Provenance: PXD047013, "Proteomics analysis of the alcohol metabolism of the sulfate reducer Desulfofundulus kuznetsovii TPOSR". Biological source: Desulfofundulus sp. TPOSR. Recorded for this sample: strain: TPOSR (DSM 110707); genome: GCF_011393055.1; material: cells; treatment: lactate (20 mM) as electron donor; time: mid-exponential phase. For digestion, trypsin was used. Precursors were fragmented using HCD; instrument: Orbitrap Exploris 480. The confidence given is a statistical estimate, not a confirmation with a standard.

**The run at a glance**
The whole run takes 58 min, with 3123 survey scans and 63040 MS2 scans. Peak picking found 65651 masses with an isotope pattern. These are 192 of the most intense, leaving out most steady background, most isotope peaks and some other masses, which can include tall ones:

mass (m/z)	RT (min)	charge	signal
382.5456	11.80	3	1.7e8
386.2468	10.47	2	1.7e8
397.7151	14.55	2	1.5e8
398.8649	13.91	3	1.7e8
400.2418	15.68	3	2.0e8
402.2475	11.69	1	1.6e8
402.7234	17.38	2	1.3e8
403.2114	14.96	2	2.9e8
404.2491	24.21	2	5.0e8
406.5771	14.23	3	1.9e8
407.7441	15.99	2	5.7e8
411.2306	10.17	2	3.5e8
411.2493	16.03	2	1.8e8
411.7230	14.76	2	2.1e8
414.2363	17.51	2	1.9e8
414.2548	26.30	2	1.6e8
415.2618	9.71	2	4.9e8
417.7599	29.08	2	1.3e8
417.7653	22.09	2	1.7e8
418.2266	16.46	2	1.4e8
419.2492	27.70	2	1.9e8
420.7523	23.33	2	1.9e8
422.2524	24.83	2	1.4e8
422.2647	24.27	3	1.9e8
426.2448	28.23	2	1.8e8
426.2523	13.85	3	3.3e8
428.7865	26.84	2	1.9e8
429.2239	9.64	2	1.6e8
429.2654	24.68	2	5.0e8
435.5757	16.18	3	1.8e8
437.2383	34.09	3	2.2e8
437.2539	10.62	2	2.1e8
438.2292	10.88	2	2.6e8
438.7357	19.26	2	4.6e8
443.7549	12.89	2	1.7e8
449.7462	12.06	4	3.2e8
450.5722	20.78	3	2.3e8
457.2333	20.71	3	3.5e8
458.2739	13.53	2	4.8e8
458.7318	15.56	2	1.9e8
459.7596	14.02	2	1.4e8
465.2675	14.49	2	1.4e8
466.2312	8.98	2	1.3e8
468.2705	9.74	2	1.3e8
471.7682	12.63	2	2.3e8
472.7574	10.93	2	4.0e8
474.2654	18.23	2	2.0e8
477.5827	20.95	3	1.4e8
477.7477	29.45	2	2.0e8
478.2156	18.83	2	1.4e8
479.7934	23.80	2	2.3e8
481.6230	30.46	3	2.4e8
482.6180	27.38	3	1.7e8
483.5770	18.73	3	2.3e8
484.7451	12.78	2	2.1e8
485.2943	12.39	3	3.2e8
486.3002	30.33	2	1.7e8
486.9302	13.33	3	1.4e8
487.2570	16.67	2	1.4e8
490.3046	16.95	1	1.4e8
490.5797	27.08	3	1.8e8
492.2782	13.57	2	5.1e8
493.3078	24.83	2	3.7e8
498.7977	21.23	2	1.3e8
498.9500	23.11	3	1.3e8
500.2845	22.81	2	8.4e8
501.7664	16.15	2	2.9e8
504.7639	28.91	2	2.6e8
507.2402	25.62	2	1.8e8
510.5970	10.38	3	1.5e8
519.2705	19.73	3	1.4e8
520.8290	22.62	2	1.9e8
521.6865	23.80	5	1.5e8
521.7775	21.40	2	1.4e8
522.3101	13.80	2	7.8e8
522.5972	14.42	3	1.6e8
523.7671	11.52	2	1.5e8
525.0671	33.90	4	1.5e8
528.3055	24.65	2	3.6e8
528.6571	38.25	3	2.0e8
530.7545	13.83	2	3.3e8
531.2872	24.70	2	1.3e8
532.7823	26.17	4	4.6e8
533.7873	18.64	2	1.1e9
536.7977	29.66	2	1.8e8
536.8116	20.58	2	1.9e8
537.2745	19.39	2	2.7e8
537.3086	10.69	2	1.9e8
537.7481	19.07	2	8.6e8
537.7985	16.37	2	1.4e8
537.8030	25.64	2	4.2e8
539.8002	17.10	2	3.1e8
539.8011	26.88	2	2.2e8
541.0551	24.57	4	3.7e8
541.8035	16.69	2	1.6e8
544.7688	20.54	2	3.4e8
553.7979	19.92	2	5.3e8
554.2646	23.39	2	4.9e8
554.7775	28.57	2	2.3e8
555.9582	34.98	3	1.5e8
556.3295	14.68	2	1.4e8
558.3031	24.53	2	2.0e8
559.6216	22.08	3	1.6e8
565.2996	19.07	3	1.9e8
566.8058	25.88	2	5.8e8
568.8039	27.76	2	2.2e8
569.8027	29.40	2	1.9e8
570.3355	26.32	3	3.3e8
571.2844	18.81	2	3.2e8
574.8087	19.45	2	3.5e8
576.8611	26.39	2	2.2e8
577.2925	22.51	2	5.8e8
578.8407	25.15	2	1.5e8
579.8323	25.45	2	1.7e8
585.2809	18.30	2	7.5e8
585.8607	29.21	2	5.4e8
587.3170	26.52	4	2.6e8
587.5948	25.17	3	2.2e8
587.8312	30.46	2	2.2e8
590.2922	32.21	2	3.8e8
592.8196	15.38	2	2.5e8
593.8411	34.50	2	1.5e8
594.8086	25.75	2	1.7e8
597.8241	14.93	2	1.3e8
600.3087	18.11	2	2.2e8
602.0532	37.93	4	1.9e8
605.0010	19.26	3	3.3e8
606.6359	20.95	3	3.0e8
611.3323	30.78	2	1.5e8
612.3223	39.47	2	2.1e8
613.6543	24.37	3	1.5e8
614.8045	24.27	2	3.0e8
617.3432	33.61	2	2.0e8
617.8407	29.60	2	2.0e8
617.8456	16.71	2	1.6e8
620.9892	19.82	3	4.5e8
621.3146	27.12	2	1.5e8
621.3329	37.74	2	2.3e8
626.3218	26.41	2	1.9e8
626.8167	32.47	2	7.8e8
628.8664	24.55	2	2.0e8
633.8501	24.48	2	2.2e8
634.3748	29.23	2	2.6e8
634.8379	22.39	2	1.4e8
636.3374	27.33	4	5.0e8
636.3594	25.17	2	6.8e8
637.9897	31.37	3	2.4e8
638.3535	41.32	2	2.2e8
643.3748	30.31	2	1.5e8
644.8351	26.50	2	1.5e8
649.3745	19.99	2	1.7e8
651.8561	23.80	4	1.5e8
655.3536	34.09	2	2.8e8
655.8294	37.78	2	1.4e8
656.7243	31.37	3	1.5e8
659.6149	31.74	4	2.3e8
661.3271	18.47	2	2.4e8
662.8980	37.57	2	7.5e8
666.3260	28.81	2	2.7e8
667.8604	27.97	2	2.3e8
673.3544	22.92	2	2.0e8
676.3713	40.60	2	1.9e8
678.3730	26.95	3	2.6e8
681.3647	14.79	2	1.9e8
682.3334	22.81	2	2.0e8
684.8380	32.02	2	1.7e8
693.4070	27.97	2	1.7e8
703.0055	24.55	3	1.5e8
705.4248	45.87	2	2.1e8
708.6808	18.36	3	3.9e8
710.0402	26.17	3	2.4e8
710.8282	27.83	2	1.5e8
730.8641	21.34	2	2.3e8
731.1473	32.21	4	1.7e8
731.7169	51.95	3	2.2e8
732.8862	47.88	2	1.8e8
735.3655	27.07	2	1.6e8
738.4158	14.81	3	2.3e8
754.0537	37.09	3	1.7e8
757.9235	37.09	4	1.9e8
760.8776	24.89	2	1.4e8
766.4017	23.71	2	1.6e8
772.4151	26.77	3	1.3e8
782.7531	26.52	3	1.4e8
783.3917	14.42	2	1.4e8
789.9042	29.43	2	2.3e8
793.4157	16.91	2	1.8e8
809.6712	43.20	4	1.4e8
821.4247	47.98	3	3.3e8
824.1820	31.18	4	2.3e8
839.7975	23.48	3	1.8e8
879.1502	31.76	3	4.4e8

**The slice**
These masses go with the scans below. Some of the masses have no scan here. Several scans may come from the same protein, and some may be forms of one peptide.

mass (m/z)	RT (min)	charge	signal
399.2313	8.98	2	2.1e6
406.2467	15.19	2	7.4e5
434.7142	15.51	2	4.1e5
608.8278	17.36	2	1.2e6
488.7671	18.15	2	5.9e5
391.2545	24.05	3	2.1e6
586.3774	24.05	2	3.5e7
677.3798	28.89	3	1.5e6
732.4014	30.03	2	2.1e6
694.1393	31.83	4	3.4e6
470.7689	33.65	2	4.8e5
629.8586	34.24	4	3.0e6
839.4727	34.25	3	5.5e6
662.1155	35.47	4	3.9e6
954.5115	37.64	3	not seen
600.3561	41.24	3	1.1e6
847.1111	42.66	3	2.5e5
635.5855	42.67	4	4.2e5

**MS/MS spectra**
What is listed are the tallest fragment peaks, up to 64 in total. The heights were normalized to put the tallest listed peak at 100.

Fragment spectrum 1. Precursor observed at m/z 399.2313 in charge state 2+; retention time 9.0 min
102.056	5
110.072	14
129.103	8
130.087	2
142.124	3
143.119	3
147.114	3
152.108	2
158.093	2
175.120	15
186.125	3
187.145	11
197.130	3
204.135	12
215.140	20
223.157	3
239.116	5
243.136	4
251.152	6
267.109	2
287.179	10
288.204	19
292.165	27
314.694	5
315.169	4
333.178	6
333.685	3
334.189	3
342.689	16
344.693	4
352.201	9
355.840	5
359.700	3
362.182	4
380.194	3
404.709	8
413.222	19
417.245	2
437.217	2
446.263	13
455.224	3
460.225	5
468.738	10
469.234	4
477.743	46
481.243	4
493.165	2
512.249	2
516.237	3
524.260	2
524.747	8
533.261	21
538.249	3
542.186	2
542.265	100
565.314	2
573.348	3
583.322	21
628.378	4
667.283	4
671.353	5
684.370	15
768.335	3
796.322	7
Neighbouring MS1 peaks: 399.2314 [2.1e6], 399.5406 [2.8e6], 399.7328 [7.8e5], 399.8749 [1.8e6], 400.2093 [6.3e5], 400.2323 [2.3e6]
Best candidate: LTHLEGK
Probability correct: 0.99
Source protein: tRNA-2-methylthio-N(6)-dimethylallyladenosine synthase (miaB, A0A1M6BN26, Desulfofundulus thermosubterraneus)
Ion assignments: 147.114 y1; 204.135 y2; 333.178 y3; 446.263 y4; 583.322 y5; 292.165 y5 2+; 684.370 y6; 342.689 y6 2+; 215.140 b2; 352.201 b3; 129.103 y1-H2O; 130.087 y1-NH3; 186.125 y2-H2O; 315.169 y3-H2O; 565.314 y5-H2O; 333.685 y6-H2O 2+; 197.130 b2-H2O; 334.189 b3-H2O; 187.145 a2; 362.182 int(HLE-H2O); 380.194 int(HLE); 437.217 int(HLEG); 481.243 int(THLE); 102.056 immonium E; 110.072 immonium H

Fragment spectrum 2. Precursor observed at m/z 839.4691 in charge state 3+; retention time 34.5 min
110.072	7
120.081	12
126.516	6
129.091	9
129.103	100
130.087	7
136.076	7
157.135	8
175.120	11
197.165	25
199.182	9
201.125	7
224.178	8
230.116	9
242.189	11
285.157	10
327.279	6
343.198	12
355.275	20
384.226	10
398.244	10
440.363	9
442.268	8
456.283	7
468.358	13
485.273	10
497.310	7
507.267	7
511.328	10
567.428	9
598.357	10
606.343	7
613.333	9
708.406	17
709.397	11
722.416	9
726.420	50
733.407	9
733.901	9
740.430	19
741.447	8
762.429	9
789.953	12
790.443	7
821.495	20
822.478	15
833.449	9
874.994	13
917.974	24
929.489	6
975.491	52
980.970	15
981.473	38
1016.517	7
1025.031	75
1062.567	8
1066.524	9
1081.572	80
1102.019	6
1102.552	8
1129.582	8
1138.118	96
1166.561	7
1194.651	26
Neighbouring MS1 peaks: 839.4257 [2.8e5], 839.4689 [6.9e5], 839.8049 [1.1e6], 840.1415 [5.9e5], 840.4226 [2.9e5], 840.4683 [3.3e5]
Best candidate: KIIIVDTTLRDGEQTAGVVFANR
Probability correct: 0.99
Source protein: a variant or close relative of Homocitrate synthase NifV (SAMN02745219_02409, A0A1M6IT90, Desulfofundulus thermosubterraneus)
Ion assignments: 175.120 y1; 507.267 y4; 606.343 y5; 762.429 y7; 1062.567 y10; 917.974 y17 2+; 975.491 y18 2+; 1025.031 y19 2+; 1081.572 y20 2+; 1138.118 y21 2+; 1194.651 y22 2+; 242.189 b2; 355.275 b3; 468.358 b4; 567.428 b5; 1016.517 y19-NH3 2+; 1129.582 y21-NH3 2+; 224.178 b2-H2O; 327.279 a3; 440.363 a4; 230.116 int(QT); 120.081 immonium F

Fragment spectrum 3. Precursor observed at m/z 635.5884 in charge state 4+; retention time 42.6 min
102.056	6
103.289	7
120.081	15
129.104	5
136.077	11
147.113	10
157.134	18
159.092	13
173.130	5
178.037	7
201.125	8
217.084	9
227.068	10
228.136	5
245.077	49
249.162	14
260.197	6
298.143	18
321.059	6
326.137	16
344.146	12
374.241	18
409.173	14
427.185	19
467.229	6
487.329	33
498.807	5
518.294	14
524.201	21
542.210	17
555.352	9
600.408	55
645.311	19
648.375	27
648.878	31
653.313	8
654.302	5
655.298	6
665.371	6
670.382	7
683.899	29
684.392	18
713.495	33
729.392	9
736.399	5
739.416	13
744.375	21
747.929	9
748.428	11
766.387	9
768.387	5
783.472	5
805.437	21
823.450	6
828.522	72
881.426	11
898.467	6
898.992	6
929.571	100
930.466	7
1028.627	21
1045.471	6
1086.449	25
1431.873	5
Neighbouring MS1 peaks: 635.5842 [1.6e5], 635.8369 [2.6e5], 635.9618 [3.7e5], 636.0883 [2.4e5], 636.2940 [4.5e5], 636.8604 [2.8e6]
Best candidate: ERVMEVWDQAGEIVENLPIRR
Probability correct: 0.90
Source protein: tRNA-2-methylthio-N(6)-dimethylallyladenosine synthase (miaB, A0A1M6BN26, Desulfofundulus thermosubterraneus)
Ion assignments: 498.807 y8 2+; 555.352 y9 2+; 648.375 y11 2+; 683.899 y12 2+; 747.929 y13 2+; 805.437 y14 2+; 898.467 y15 2+; 645.311 b5; 744.375 b6; 930.466 b7; 1045.471 b8; 739.416 y13-NH3 2+; 102.056 a1; 159.092 immonium W; 648.878 y11 2+ M+1; 748.428 y13 2+ M+1

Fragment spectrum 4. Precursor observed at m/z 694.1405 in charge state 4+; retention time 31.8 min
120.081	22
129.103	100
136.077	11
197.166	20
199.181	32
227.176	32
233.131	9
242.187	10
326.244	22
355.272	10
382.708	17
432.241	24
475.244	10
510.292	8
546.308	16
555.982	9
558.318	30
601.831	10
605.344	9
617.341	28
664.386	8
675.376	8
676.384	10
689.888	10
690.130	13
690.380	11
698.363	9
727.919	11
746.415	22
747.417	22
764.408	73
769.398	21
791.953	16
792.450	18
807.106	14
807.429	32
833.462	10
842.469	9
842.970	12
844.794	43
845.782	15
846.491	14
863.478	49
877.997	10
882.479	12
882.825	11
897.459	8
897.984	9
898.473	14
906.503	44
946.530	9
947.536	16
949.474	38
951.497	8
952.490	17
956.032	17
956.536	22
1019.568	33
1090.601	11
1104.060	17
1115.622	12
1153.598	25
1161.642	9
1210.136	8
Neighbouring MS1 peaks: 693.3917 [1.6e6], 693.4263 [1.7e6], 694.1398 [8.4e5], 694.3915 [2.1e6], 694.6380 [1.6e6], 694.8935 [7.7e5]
Compared with scan 2, the neutral mass is about 257.15 Da heavier. The peaks in common include that scan's b2 and b3. Shifted by that mass, divided by the ion's charge: that scan's y4 to 764.408 (y6 here), y5 to 863.478 (y7 here), y7 to 1019.568 (y9 here), y18 2+ to 1104.060 (y20 2+ here), y19 2+ to 1153.598 (y21 2+ here).
Best candidate: KIIIVDTTLRDGEQTAGVVFANREK
Probability correct: 0.99
Source protein: a variant or close relative of Homocitrate synthase NifV (SAMN02745219_02409, A0A1M6IT90, Desulfofundulus thermosubterraneus)
Ion assignments: 546.308 y4; 617.341 y5; 764.408 y6; 382.708 y6 2+; 863.478 y7; 432.241 y7 2+; 1019.568 y9; 510.292 y9 2+; 1090.601 y10; 1104.060 y20 2+; 1153.598 y21 2+; 769.398 y21 3+; 1210.136 y22 2+; 807.106 y22 3+; 844.794 y23 3+; 882.479 y24 3+; 242.187 b2; 355.272 b3; 727.919 b13 2+; 791.953 b14 2+; 842.469 b15 2+; 877.997 b16 2+; 906.503 b17 2+; 956.032 b18 2+; 833.462 b23 3+; 129.103 y1-H2O; 897.984 b17-NH3 2+; 947.536 b18-NH3 2+; 689.888 p-NH3 4+; 199.181 int(II-CO); 227.176 int(II); 326.244 int(IIV); 120.081 immonium F; 792.450 b14 2+ M+1; 842.970 b15 2+ M+1; 956.536 b18 2+ M+1

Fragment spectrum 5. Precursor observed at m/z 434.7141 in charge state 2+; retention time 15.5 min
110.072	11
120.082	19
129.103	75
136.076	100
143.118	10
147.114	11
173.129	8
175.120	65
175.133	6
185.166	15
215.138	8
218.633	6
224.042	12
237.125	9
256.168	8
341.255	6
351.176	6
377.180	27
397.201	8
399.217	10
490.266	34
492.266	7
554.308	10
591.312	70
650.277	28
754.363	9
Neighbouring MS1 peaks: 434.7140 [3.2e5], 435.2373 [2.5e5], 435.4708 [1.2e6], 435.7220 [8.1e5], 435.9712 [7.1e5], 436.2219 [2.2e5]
Best candidate: GGYTLSDR
Probability correct: 0.99
Source protein: Tungstate transport system substrate-binding protein (SAMN02745219_01144, A0A1M6E8P0, Desulfofundulus thermosubterraneus)
Ion assignments: 175.120 y1; 377.180 y3; 490.266 y4; 591.312 y5; 754.363 y6; 237.125 y4-NH3 2+; 397.201 y7-H2O 2+; 215.138 int(TL); 136.076 immonium Y

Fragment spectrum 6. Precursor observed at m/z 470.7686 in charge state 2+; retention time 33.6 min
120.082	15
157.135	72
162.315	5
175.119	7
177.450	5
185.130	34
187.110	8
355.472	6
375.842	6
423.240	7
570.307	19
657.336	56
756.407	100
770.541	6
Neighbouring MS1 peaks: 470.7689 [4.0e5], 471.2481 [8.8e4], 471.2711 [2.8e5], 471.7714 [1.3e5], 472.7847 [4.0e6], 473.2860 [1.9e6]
Best candidate: AIVSFFTR
Probability correct: 0.99
Source protein: CRISPR-associated endonuclease Cas1 (cas1, A0A6N7IL46, Desulfofundulus thermobenzoicus)
Ion assignments: 175.119 y1; 423.240 y3; 570.307 y4; 657.336 y5; 756.407 y6; 185.130 b2; 157.135 a2; 187.110 int(VS); 120.082 immonium F

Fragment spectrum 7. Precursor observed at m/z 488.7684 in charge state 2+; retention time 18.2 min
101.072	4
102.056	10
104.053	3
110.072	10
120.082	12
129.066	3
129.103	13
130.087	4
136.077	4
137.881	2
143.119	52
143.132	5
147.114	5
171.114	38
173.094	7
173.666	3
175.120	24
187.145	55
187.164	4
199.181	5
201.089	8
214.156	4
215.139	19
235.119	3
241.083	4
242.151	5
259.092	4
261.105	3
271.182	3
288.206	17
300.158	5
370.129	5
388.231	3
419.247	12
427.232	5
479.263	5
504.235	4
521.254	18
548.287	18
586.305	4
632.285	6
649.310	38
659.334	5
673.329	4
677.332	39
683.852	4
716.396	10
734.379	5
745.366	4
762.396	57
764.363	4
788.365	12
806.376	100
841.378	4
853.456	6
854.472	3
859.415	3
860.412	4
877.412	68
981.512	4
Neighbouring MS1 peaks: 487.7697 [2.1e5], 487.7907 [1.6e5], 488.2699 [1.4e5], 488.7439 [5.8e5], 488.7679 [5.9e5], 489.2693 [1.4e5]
Best candidate: TIIQMQSR
Probability correct: 0.75
Source protein: CRISPR-associated endonuclease Cas1 (cas1, A0A6N7IL46, Desulfofundulus thermobenzoicus), if the peptide is right
Ion assignments: 175.120 y1; 521.254 y4; 649.310 y5; 762.396 y6; 215.139 b2; 632.285 y5-NH3; 745.366 y6-NH3; 187.145 a2; 101.072 immonium Q; 104.053 immonium M

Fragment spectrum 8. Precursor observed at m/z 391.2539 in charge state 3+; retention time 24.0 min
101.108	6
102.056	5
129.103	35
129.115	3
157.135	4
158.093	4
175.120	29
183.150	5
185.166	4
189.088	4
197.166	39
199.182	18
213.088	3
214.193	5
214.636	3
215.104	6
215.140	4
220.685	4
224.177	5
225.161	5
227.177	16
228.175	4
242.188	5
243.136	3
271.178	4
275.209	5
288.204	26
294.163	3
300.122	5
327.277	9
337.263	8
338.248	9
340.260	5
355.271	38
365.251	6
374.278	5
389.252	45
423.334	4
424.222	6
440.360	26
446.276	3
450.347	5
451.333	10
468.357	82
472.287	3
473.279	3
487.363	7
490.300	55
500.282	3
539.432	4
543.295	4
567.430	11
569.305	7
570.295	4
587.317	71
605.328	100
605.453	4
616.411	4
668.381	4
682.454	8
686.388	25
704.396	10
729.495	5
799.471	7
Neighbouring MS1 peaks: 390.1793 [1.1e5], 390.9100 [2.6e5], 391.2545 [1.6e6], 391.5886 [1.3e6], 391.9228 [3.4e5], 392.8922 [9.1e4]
Compared with scan 2, the neutral mass is about 1344.65 Da lighter. Shared peaks include that scan's b2, b3, b4, b5 and y1.
Best candidate: KIIIVDTTLR
Probability correct: 0.99
Source protein: a variant or close relative of Homocitrate synthase NifV (SAMN02745219_02409, A0A1M6IT90, Desulfofundulus thermosubterraneus)
Ion assignments: 175.120 y1; 288.204 y2; 389.252 y3; 490.300 y4; 605.328 y5; 704.396 y6; 242.188 b2; 355.271 b3; 468.357 b4; 567.430 b5; 682.454 b6; 158.093 y1-NH3; 271.178 y2-NH3; 472.287 y4-H2O; 473.279 y4-NH3; 587.317 y5-H2O; 294.163 y5-H2O 2+; 686.388 y6-H2O; 799.471 y7-H2O; 224.177 b2-H2O; 225.161 b2-NH3; 337.263 b3-H2O; 338.248 b3-NH3; 450.347 b4-H2O; 451.333 b4-NH3; 275.209 b5-H2O 2+; 101.108 a1; 214.193 a2; 327.277 a3; 440.360 a4; 539.432 a5; 199.182 int(II-CO); 215.104 int(VD); 215.140 int(TL); 227.177 int(II); 340.260 int(III); 129.115 immonium R

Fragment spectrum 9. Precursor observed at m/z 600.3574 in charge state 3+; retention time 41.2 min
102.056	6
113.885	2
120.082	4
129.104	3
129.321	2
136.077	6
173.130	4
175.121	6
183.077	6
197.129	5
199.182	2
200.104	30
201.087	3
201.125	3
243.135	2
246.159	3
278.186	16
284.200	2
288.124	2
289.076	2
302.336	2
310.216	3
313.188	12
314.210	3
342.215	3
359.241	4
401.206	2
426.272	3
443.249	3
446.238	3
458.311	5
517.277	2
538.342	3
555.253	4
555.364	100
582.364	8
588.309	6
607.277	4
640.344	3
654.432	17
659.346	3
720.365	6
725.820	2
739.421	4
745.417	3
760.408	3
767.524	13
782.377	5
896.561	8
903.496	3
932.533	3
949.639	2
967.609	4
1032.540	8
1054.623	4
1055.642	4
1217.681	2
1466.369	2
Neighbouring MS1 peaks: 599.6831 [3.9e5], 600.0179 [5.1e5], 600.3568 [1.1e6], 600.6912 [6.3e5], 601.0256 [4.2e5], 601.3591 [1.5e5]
Best candidate: AQIIGVYSAELVPVIAR
Probability correct: 0.99
Source protein: Anthranilate phosphoribosyltransferase (trpD, A0A1M6HGI6, Desulfofundulus thermosubterraneus)
Ion assignments: 175.121 y1; 246.159 y2; 359.241 y3; 458.311 y4; 555.364 y5; 278.186 y5 2+; 654.432 y6; 767.524 y7; 896.561 y8; 1054.623 y10; 200.104 b2; 313.188 b3; 426.272 b4; 582.364 b6; 903.496 b9; 1032.540 b10; 342.215 y3-NH3; 538.342 y5-NH3; 183.077 b2-NH3; 197.129 int(VP); 201.087 int(AE); 243.135 int(EL); 284.200 int(IIG); 310.216 int(LVP); 401.206 int(SAEL); 102.056 immonium E; 136.077 immonium Y

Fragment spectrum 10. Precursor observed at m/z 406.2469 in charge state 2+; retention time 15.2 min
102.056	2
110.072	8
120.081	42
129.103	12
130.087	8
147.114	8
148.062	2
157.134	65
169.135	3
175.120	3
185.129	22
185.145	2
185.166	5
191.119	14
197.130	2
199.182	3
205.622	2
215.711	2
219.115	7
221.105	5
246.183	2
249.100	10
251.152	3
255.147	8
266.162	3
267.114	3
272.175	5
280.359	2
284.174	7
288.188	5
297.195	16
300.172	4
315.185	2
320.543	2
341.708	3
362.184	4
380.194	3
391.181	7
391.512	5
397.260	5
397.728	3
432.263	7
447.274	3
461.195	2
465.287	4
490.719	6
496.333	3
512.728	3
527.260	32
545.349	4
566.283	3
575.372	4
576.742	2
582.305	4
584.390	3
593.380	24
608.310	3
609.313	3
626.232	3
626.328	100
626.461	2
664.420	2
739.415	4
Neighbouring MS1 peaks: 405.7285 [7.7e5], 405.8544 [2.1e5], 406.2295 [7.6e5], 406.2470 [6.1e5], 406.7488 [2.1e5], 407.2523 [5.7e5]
Best candidate: FAPVLHK
Probability correct: 0.99
Source protein: Anthranilate phosphoribosyltransferase (trpD, A0A1M6HGI6, Desulfofundulus thermosubterraneus)
Ion assignments: 147.114 y1; 284.174 y2; 397.260 y3; 496.333 y4; 593.380 y5; 297.195 y5 2+; 664.420 y6; 219.115 b2; 129.103 y1-H2O; 130.087 y1-NH3; 266.162 y2-H2O; 191.119 a2; 447.274 int(PVLH); 110.072 immonium H; 120.081 immonium F

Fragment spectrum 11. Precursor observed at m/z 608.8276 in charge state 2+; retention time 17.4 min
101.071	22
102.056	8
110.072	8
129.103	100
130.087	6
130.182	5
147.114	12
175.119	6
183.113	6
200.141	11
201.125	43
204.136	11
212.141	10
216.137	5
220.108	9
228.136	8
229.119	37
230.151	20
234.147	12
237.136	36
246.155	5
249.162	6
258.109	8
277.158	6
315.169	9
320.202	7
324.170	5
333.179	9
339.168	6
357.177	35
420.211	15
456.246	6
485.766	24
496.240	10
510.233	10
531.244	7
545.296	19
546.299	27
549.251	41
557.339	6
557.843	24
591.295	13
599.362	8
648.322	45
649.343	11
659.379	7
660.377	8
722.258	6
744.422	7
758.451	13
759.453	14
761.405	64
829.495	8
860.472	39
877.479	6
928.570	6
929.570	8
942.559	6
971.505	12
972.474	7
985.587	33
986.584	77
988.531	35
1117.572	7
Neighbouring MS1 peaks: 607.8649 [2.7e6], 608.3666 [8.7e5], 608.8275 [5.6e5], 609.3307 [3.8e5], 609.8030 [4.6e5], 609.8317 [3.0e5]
Best candidate: VEQVLVEGESK
Probability correct: 0.99
Source protein: tRNA-2-methylthio-N(6)-dimethylallyladenosine synthase (miaB, A0A1M6BN26, Desulfofundulus thermosubterraneus)
Ion assignments: 147.114 y1; 234.147 y2; 420.211 y4; 549.251 y5; 648.322 y6; 761.405 y7; 860.472 y8; 988.531 y9; 1117.572 y10; 229.119 b2; 357.177 b3; 456.246 b4; 129.103 y1-H2O; 130.087 y1-NH3; 216.137 y2-H2O; 531.244 y5-H2O; 971.505 y9-NH3; 485.766 y9-H2O 2+; 339.168 b3-H2O; 201.125 a2; 200.141 int(QV-CO); 228.136 int(QV); 258.109 int(EQ); 101.071 immonium Q; 102.056 immonium E

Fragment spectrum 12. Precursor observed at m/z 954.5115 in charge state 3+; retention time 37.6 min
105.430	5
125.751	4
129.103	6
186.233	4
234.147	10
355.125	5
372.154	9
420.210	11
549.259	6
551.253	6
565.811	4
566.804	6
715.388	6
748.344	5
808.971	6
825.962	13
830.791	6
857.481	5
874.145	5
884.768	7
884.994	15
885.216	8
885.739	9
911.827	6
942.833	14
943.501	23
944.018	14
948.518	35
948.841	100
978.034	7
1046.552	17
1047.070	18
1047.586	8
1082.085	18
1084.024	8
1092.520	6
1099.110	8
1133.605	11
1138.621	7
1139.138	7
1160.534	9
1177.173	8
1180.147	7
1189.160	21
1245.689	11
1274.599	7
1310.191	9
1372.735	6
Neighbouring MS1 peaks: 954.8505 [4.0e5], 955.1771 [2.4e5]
Against scan 11, the neutral mass is about 1644.87 Da heavier. Shared peaks include that scan's y2, y4 and y5.
Best candidate: QNEITLAHNQALVGRVEQVLVEGESK
Probability correct: 0.90
Source protein: tRNA-2-methylthio-N(6)-dimethylallyladenosine synthase (miaB, A0A1M6BN26, Desulfofundulus thermosubterraneus)
Ion assignments: 234.147 y2; 420.210 y4; 549.259 y5; 1372.735 y12; 715.388 y13 2+; 978.034 y18 2+; 1046.552 y19 2+; 1082.085 y20 2+; 1138.621 y21 2+; 1189.160 y22 2+; 1245.689 y23 2+; 830.791 y23 3+; 1310.191 y24 2+; 911.827 y25 3+; 372.154 b3; 129.103 y1-H2O; 1180.147 y22-H2O 2+; 355.125 b3-NH3; 1099.110 b20-NH3 2+; 948.518 p-H2O 3+; 948.841 p-NH3 3+

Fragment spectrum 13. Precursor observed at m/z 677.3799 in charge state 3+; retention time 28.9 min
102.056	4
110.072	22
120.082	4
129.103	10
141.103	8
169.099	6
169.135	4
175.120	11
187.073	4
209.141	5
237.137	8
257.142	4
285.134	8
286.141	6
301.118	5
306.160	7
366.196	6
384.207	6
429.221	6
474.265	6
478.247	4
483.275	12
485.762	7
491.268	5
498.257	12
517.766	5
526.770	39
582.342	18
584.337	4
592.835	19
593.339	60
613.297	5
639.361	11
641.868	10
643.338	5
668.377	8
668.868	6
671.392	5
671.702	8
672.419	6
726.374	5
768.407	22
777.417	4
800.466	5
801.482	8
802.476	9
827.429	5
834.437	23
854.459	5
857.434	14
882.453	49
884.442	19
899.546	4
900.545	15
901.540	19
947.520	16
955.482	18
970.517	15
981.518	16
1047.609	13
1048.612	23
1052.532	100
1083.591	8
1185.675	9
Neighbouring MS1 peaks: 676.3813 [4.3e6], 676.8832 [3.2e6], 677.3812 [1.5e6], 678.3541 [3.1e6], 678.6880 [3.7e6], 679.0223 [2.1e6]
Best candidate: NRFPQVDLILGTHNLHR
Probability correct: 0.90
Source protein: tRNA-2-methylthio-N(6)-dimethylallyladenosine synthase (miaB, A0A1M6BN26, Desulfofundulus thermosubterraneus)
Ion assignments: 175.120 y1; 777.417 y6; 834.437 y7; 947.520 y8; 474.265 y8 2+; 639.361 y16 3+; 643.338 b5; 857.434 b7; 429.221 b7 2+; 970.517 b8; 485.762 b8 2+; 1083.591 b9; 498.257 b4-NH3; 668.868 b12-H2O 2+; 671.702 p-NH3 3+; 110.072 immonium H; 120.082 immonium F

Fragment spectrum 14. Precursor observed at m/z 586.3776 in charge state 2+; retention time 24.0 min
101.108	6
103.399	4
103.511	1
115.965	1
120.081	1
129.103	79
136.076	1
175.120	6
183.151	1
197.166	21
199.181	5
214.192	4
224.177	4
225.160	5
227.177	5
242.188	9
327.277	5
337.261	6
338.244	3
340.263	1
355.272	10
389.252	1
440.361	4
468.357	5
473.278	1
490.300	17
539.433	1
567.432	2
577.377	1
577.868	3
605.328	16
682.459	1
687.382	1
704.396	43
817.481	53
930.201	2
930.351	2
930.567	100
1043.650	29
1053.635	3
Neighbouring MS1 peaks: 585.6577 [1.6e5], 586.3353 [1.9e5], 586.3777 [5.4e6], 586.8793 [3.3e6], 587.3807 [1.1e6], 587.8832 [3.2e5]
The same neutral mass as scan 8, at another charge and at about the same time. The peaks in common include that scan's b3, b4, b6, y1, y3, y4, y5 and y6.
Best candidate: KIIIVDTTLR
Probability correct: 0.99
Source protein: a variant or close relative of Homocitrate synthase NifV (SAMN02745219_02409, A0A1M6IT90, Desulfofundulus thermosubterraneus)
Ion assignments: 175.120 y1; 389.252 y3; 490.300 y4; 605.328 y5; 704.396 y6; 817.481 y7; 930.567 y8; 1043.650 y9; 242.188 b2; 355.272 b3; 468.357 b4; 682.459 b6; 473.278 y4-NH3; 224.177 b2-H2O; 225.160 b2-NH3; 337.261 b3-H2O; 338.244 b3-NH3; 101.108 a1; 214.192 a2; 327.277 a3; 440.361 a4; 577.377 p-H2O 2+; 577.868 p-NH3 2+; 199.181 int(II-CO); 227.177 int(II); 340.263 int(III)

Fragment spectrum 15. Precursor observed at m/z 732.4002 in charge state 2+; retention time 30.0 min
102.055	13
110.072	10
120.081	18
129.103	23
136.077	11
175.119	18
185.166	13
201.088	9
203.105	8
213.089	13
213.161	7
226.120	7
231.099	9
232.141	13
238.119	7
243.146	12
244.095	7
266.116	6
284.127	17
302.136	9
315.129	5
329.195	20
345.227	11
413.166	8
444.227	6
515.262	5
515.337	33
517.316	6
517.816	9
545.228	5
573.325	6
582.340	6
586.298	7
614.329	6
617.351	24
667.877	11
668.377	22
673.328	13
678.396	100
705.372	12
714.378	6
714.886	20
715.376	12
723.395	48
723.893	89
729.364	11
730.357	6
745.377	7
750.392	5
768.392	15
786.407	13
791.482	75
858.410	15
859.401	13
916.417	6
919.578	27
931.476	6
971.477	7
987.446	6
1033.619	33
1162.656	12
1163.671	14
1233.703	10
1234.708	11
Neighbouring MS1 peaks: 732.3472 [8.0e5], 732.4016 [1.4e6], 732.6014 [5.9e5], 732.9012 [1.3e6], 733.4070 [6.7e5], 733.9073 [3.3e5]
Best candidate: ETAENKIYGLLGR
Probability correct: 0.99
Source protein: tRNA-2-methylthio-N(6)-dimethylallyladenosine synthase (miaB, A0A1M6BN26, Desulfofundulus thermosubterraneus)
Ion assignments: 175.119 y1; 232.141 y2; 345.227 y3; 515.337 y5; 678.396 y6; 791.482 y7; 919.578 y8; 1033.619 y9; 517.316 y9 2+; 1162.656 y10; 1233.703 y11; 617.351 y11 2+; 667.877 y12 2+; 231.099 b2; 302.136 b3; 545.228 b5; 673.328 b6; 786.407 b7; 573.325 y10-NH3 2+; 213.089 b2-H2O; 284.127 b3-H2O; 413.166 b4-H2O; 768.392 b7-H2O; 102.055 a1; 203.105 a2; 723.395 p-H2O 2+; 723.893 p-NH3 2+; 201.088 int(AE); 243.146 int(NK); 244.095 int(EN); 315.129 int(AEN); 136.077 immonium Y; 1234.708 y11 M+1

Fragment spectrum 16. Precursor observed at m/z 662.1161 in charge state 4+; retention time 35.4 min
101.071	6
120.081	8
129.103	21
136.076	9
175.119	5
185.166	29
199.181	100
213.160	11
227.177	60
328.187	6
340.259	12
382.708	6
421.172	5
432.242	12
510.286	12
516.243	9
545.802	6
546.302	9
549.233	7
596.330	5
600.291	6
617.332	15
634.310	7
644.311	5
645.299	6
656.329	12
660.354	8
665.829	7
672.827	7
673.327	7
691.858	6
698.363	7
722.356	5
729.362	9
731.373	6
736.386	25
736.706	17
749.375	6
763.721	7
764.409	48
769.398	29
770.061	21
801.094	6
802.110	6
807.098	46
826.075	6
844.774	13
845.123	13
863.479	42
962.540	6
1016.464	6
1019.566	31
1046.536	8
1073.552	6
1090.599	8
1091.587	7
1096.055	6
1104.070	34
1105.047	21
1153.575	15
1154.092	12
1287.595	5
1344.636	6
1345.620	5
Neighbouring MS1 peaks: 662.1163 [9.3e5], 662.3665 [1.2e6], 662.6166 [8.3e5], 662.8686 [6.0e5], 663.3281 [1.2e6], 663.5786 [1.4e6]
Compared with scan 4, the neutral mass is about 128.10 Da lighter. The peaks in common include that scan's y7 2+, y9, y9 2+, y10, y20 2+, y21 2+, y21 3+ and y22 3+. Shifted by that mass: scan 4's b3 to 227.177 (b2 here).
Best candidate: IIIVDTTLRDGEQTAGVVFANREK
Probability correct: 0.99
Source protein: Homocitrate synthase NifV (SAMN02745219_02409, A0A1M6IT90, Desulfofundulus thermosubterraneus)
Ion assignments: 546.302 y4; 617.332 y5; 764.409 y6; 382.708 y6 2+; 863.479 y7; 432.242 y7 2+; 962.540 y8; 1019.566 y9; 510.286 y9 2+; 1090.599 y10; 545.802 y10 2+; 596.330 y11 2+; 660.354 y12 2+; 1046.536 y19 2+; 1104.070 y20 2+; 736.386 y20 3+; 1153.575 y21 2+; 769.398 y21 3+; 807.098 y22 3+; 844.774 y23 3+; 227.177 b2; 340.259 b3; 129.103 y1-H2O; 1073.552 y10-NH3; 199.181 a2; 185.166 int(IV-CO); 213.160 int(IV); 328.187 int(IVD); 101.071 immonium Q; 120.081 immonium F

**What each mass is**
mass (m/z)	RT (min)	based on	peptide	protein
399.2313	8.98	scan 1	LTHLEGK	miaB
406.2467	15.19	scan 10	FAPVLHK	trpD
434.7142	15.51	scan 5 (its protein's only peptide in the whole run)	GGYTLSDR	Tungstate transport system substrate-binding protein (A0A1M6E8P0) (rests on one peptide)
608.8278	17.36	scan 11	VEQVLVEGESK	miaB
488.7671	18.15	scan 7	TIIQMQSR (uncertain)	cas1, if the peptide is right
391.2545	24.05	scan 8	KIIIVDTTLR	a variant or close relative of Homocitrate synthase NifV (A0A1M6IT90)
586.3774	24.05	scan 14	KIIIVDTTLR	a variant or close relative of Homocitrate synthase NifV (A0A1M6IT90)
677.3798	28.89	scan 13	NRFPQVDLILGTHNLHR	miaB
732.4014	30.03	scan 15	ETAENKIYGLLGR	miaB
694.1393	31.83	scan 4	KIIIVDTTLRDGEQTAGVVFANREK	a variant or close relative of Homocitrate synthase NifV (A0A1M6IT90)
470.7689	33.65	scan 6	AIVSFFTR	cas1
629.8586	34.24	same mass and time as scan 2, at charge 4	KIIIVDTTLRDGEQTAGVVFANR	a variant or close relative of Homocitrate synthase NifV (A0A1M6IT90)
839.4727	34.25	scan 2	KIIIVDTTLRDGEQTAGVVFANR	a variant or close relative of Homocitrate synthase NifV (A0A1M6IT90)
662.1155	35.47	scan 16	IIIVDTTLRDGEQTAGVVFANREK	Homocitrate synthase NifV (A0A1M6IT90)
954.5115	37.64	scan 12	QNEITLAHNQALVGRVEQVLVEGESK	miaB
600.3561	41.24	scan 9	AQIIGVYSAELVPVIAR	trpD
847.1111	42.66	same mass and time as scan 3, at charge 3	ERVMEVWDQAGEIVENLPIRR	miaB
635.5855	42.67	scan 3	ERVMEVWDQAGEIVENLPIRR	miaB

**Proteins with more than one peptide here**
- Scans 1, 3, 11, 12, 13 and 15: 6 peptides of tRNA-2-methylthio-N(6)-dimethylallyladenosine synthase (miaB, A0A1M6BN26, Desulfofundulus thermosubterraneus). These scans cover residues 55-67, 99-115, 128-148, 372-397 and 435-441 of its 446 residues.
- Scans 2, 4, 8, 14 and 16: 4 peptides of Homocitrate synthase NifV (SAMN02745219_02409, A0A1M6IT90, Desulfofundulus thermosubterraneus) or of its close relatives.
- Scans 9 and 10: 2 peptides of Anthranilate phosphoribosyltransferase (trpD, A0A1M6HGI6, Desulfofundulus thermosubterraneus). These scans cover residues 151-157 and 189-205 of its 344 residues.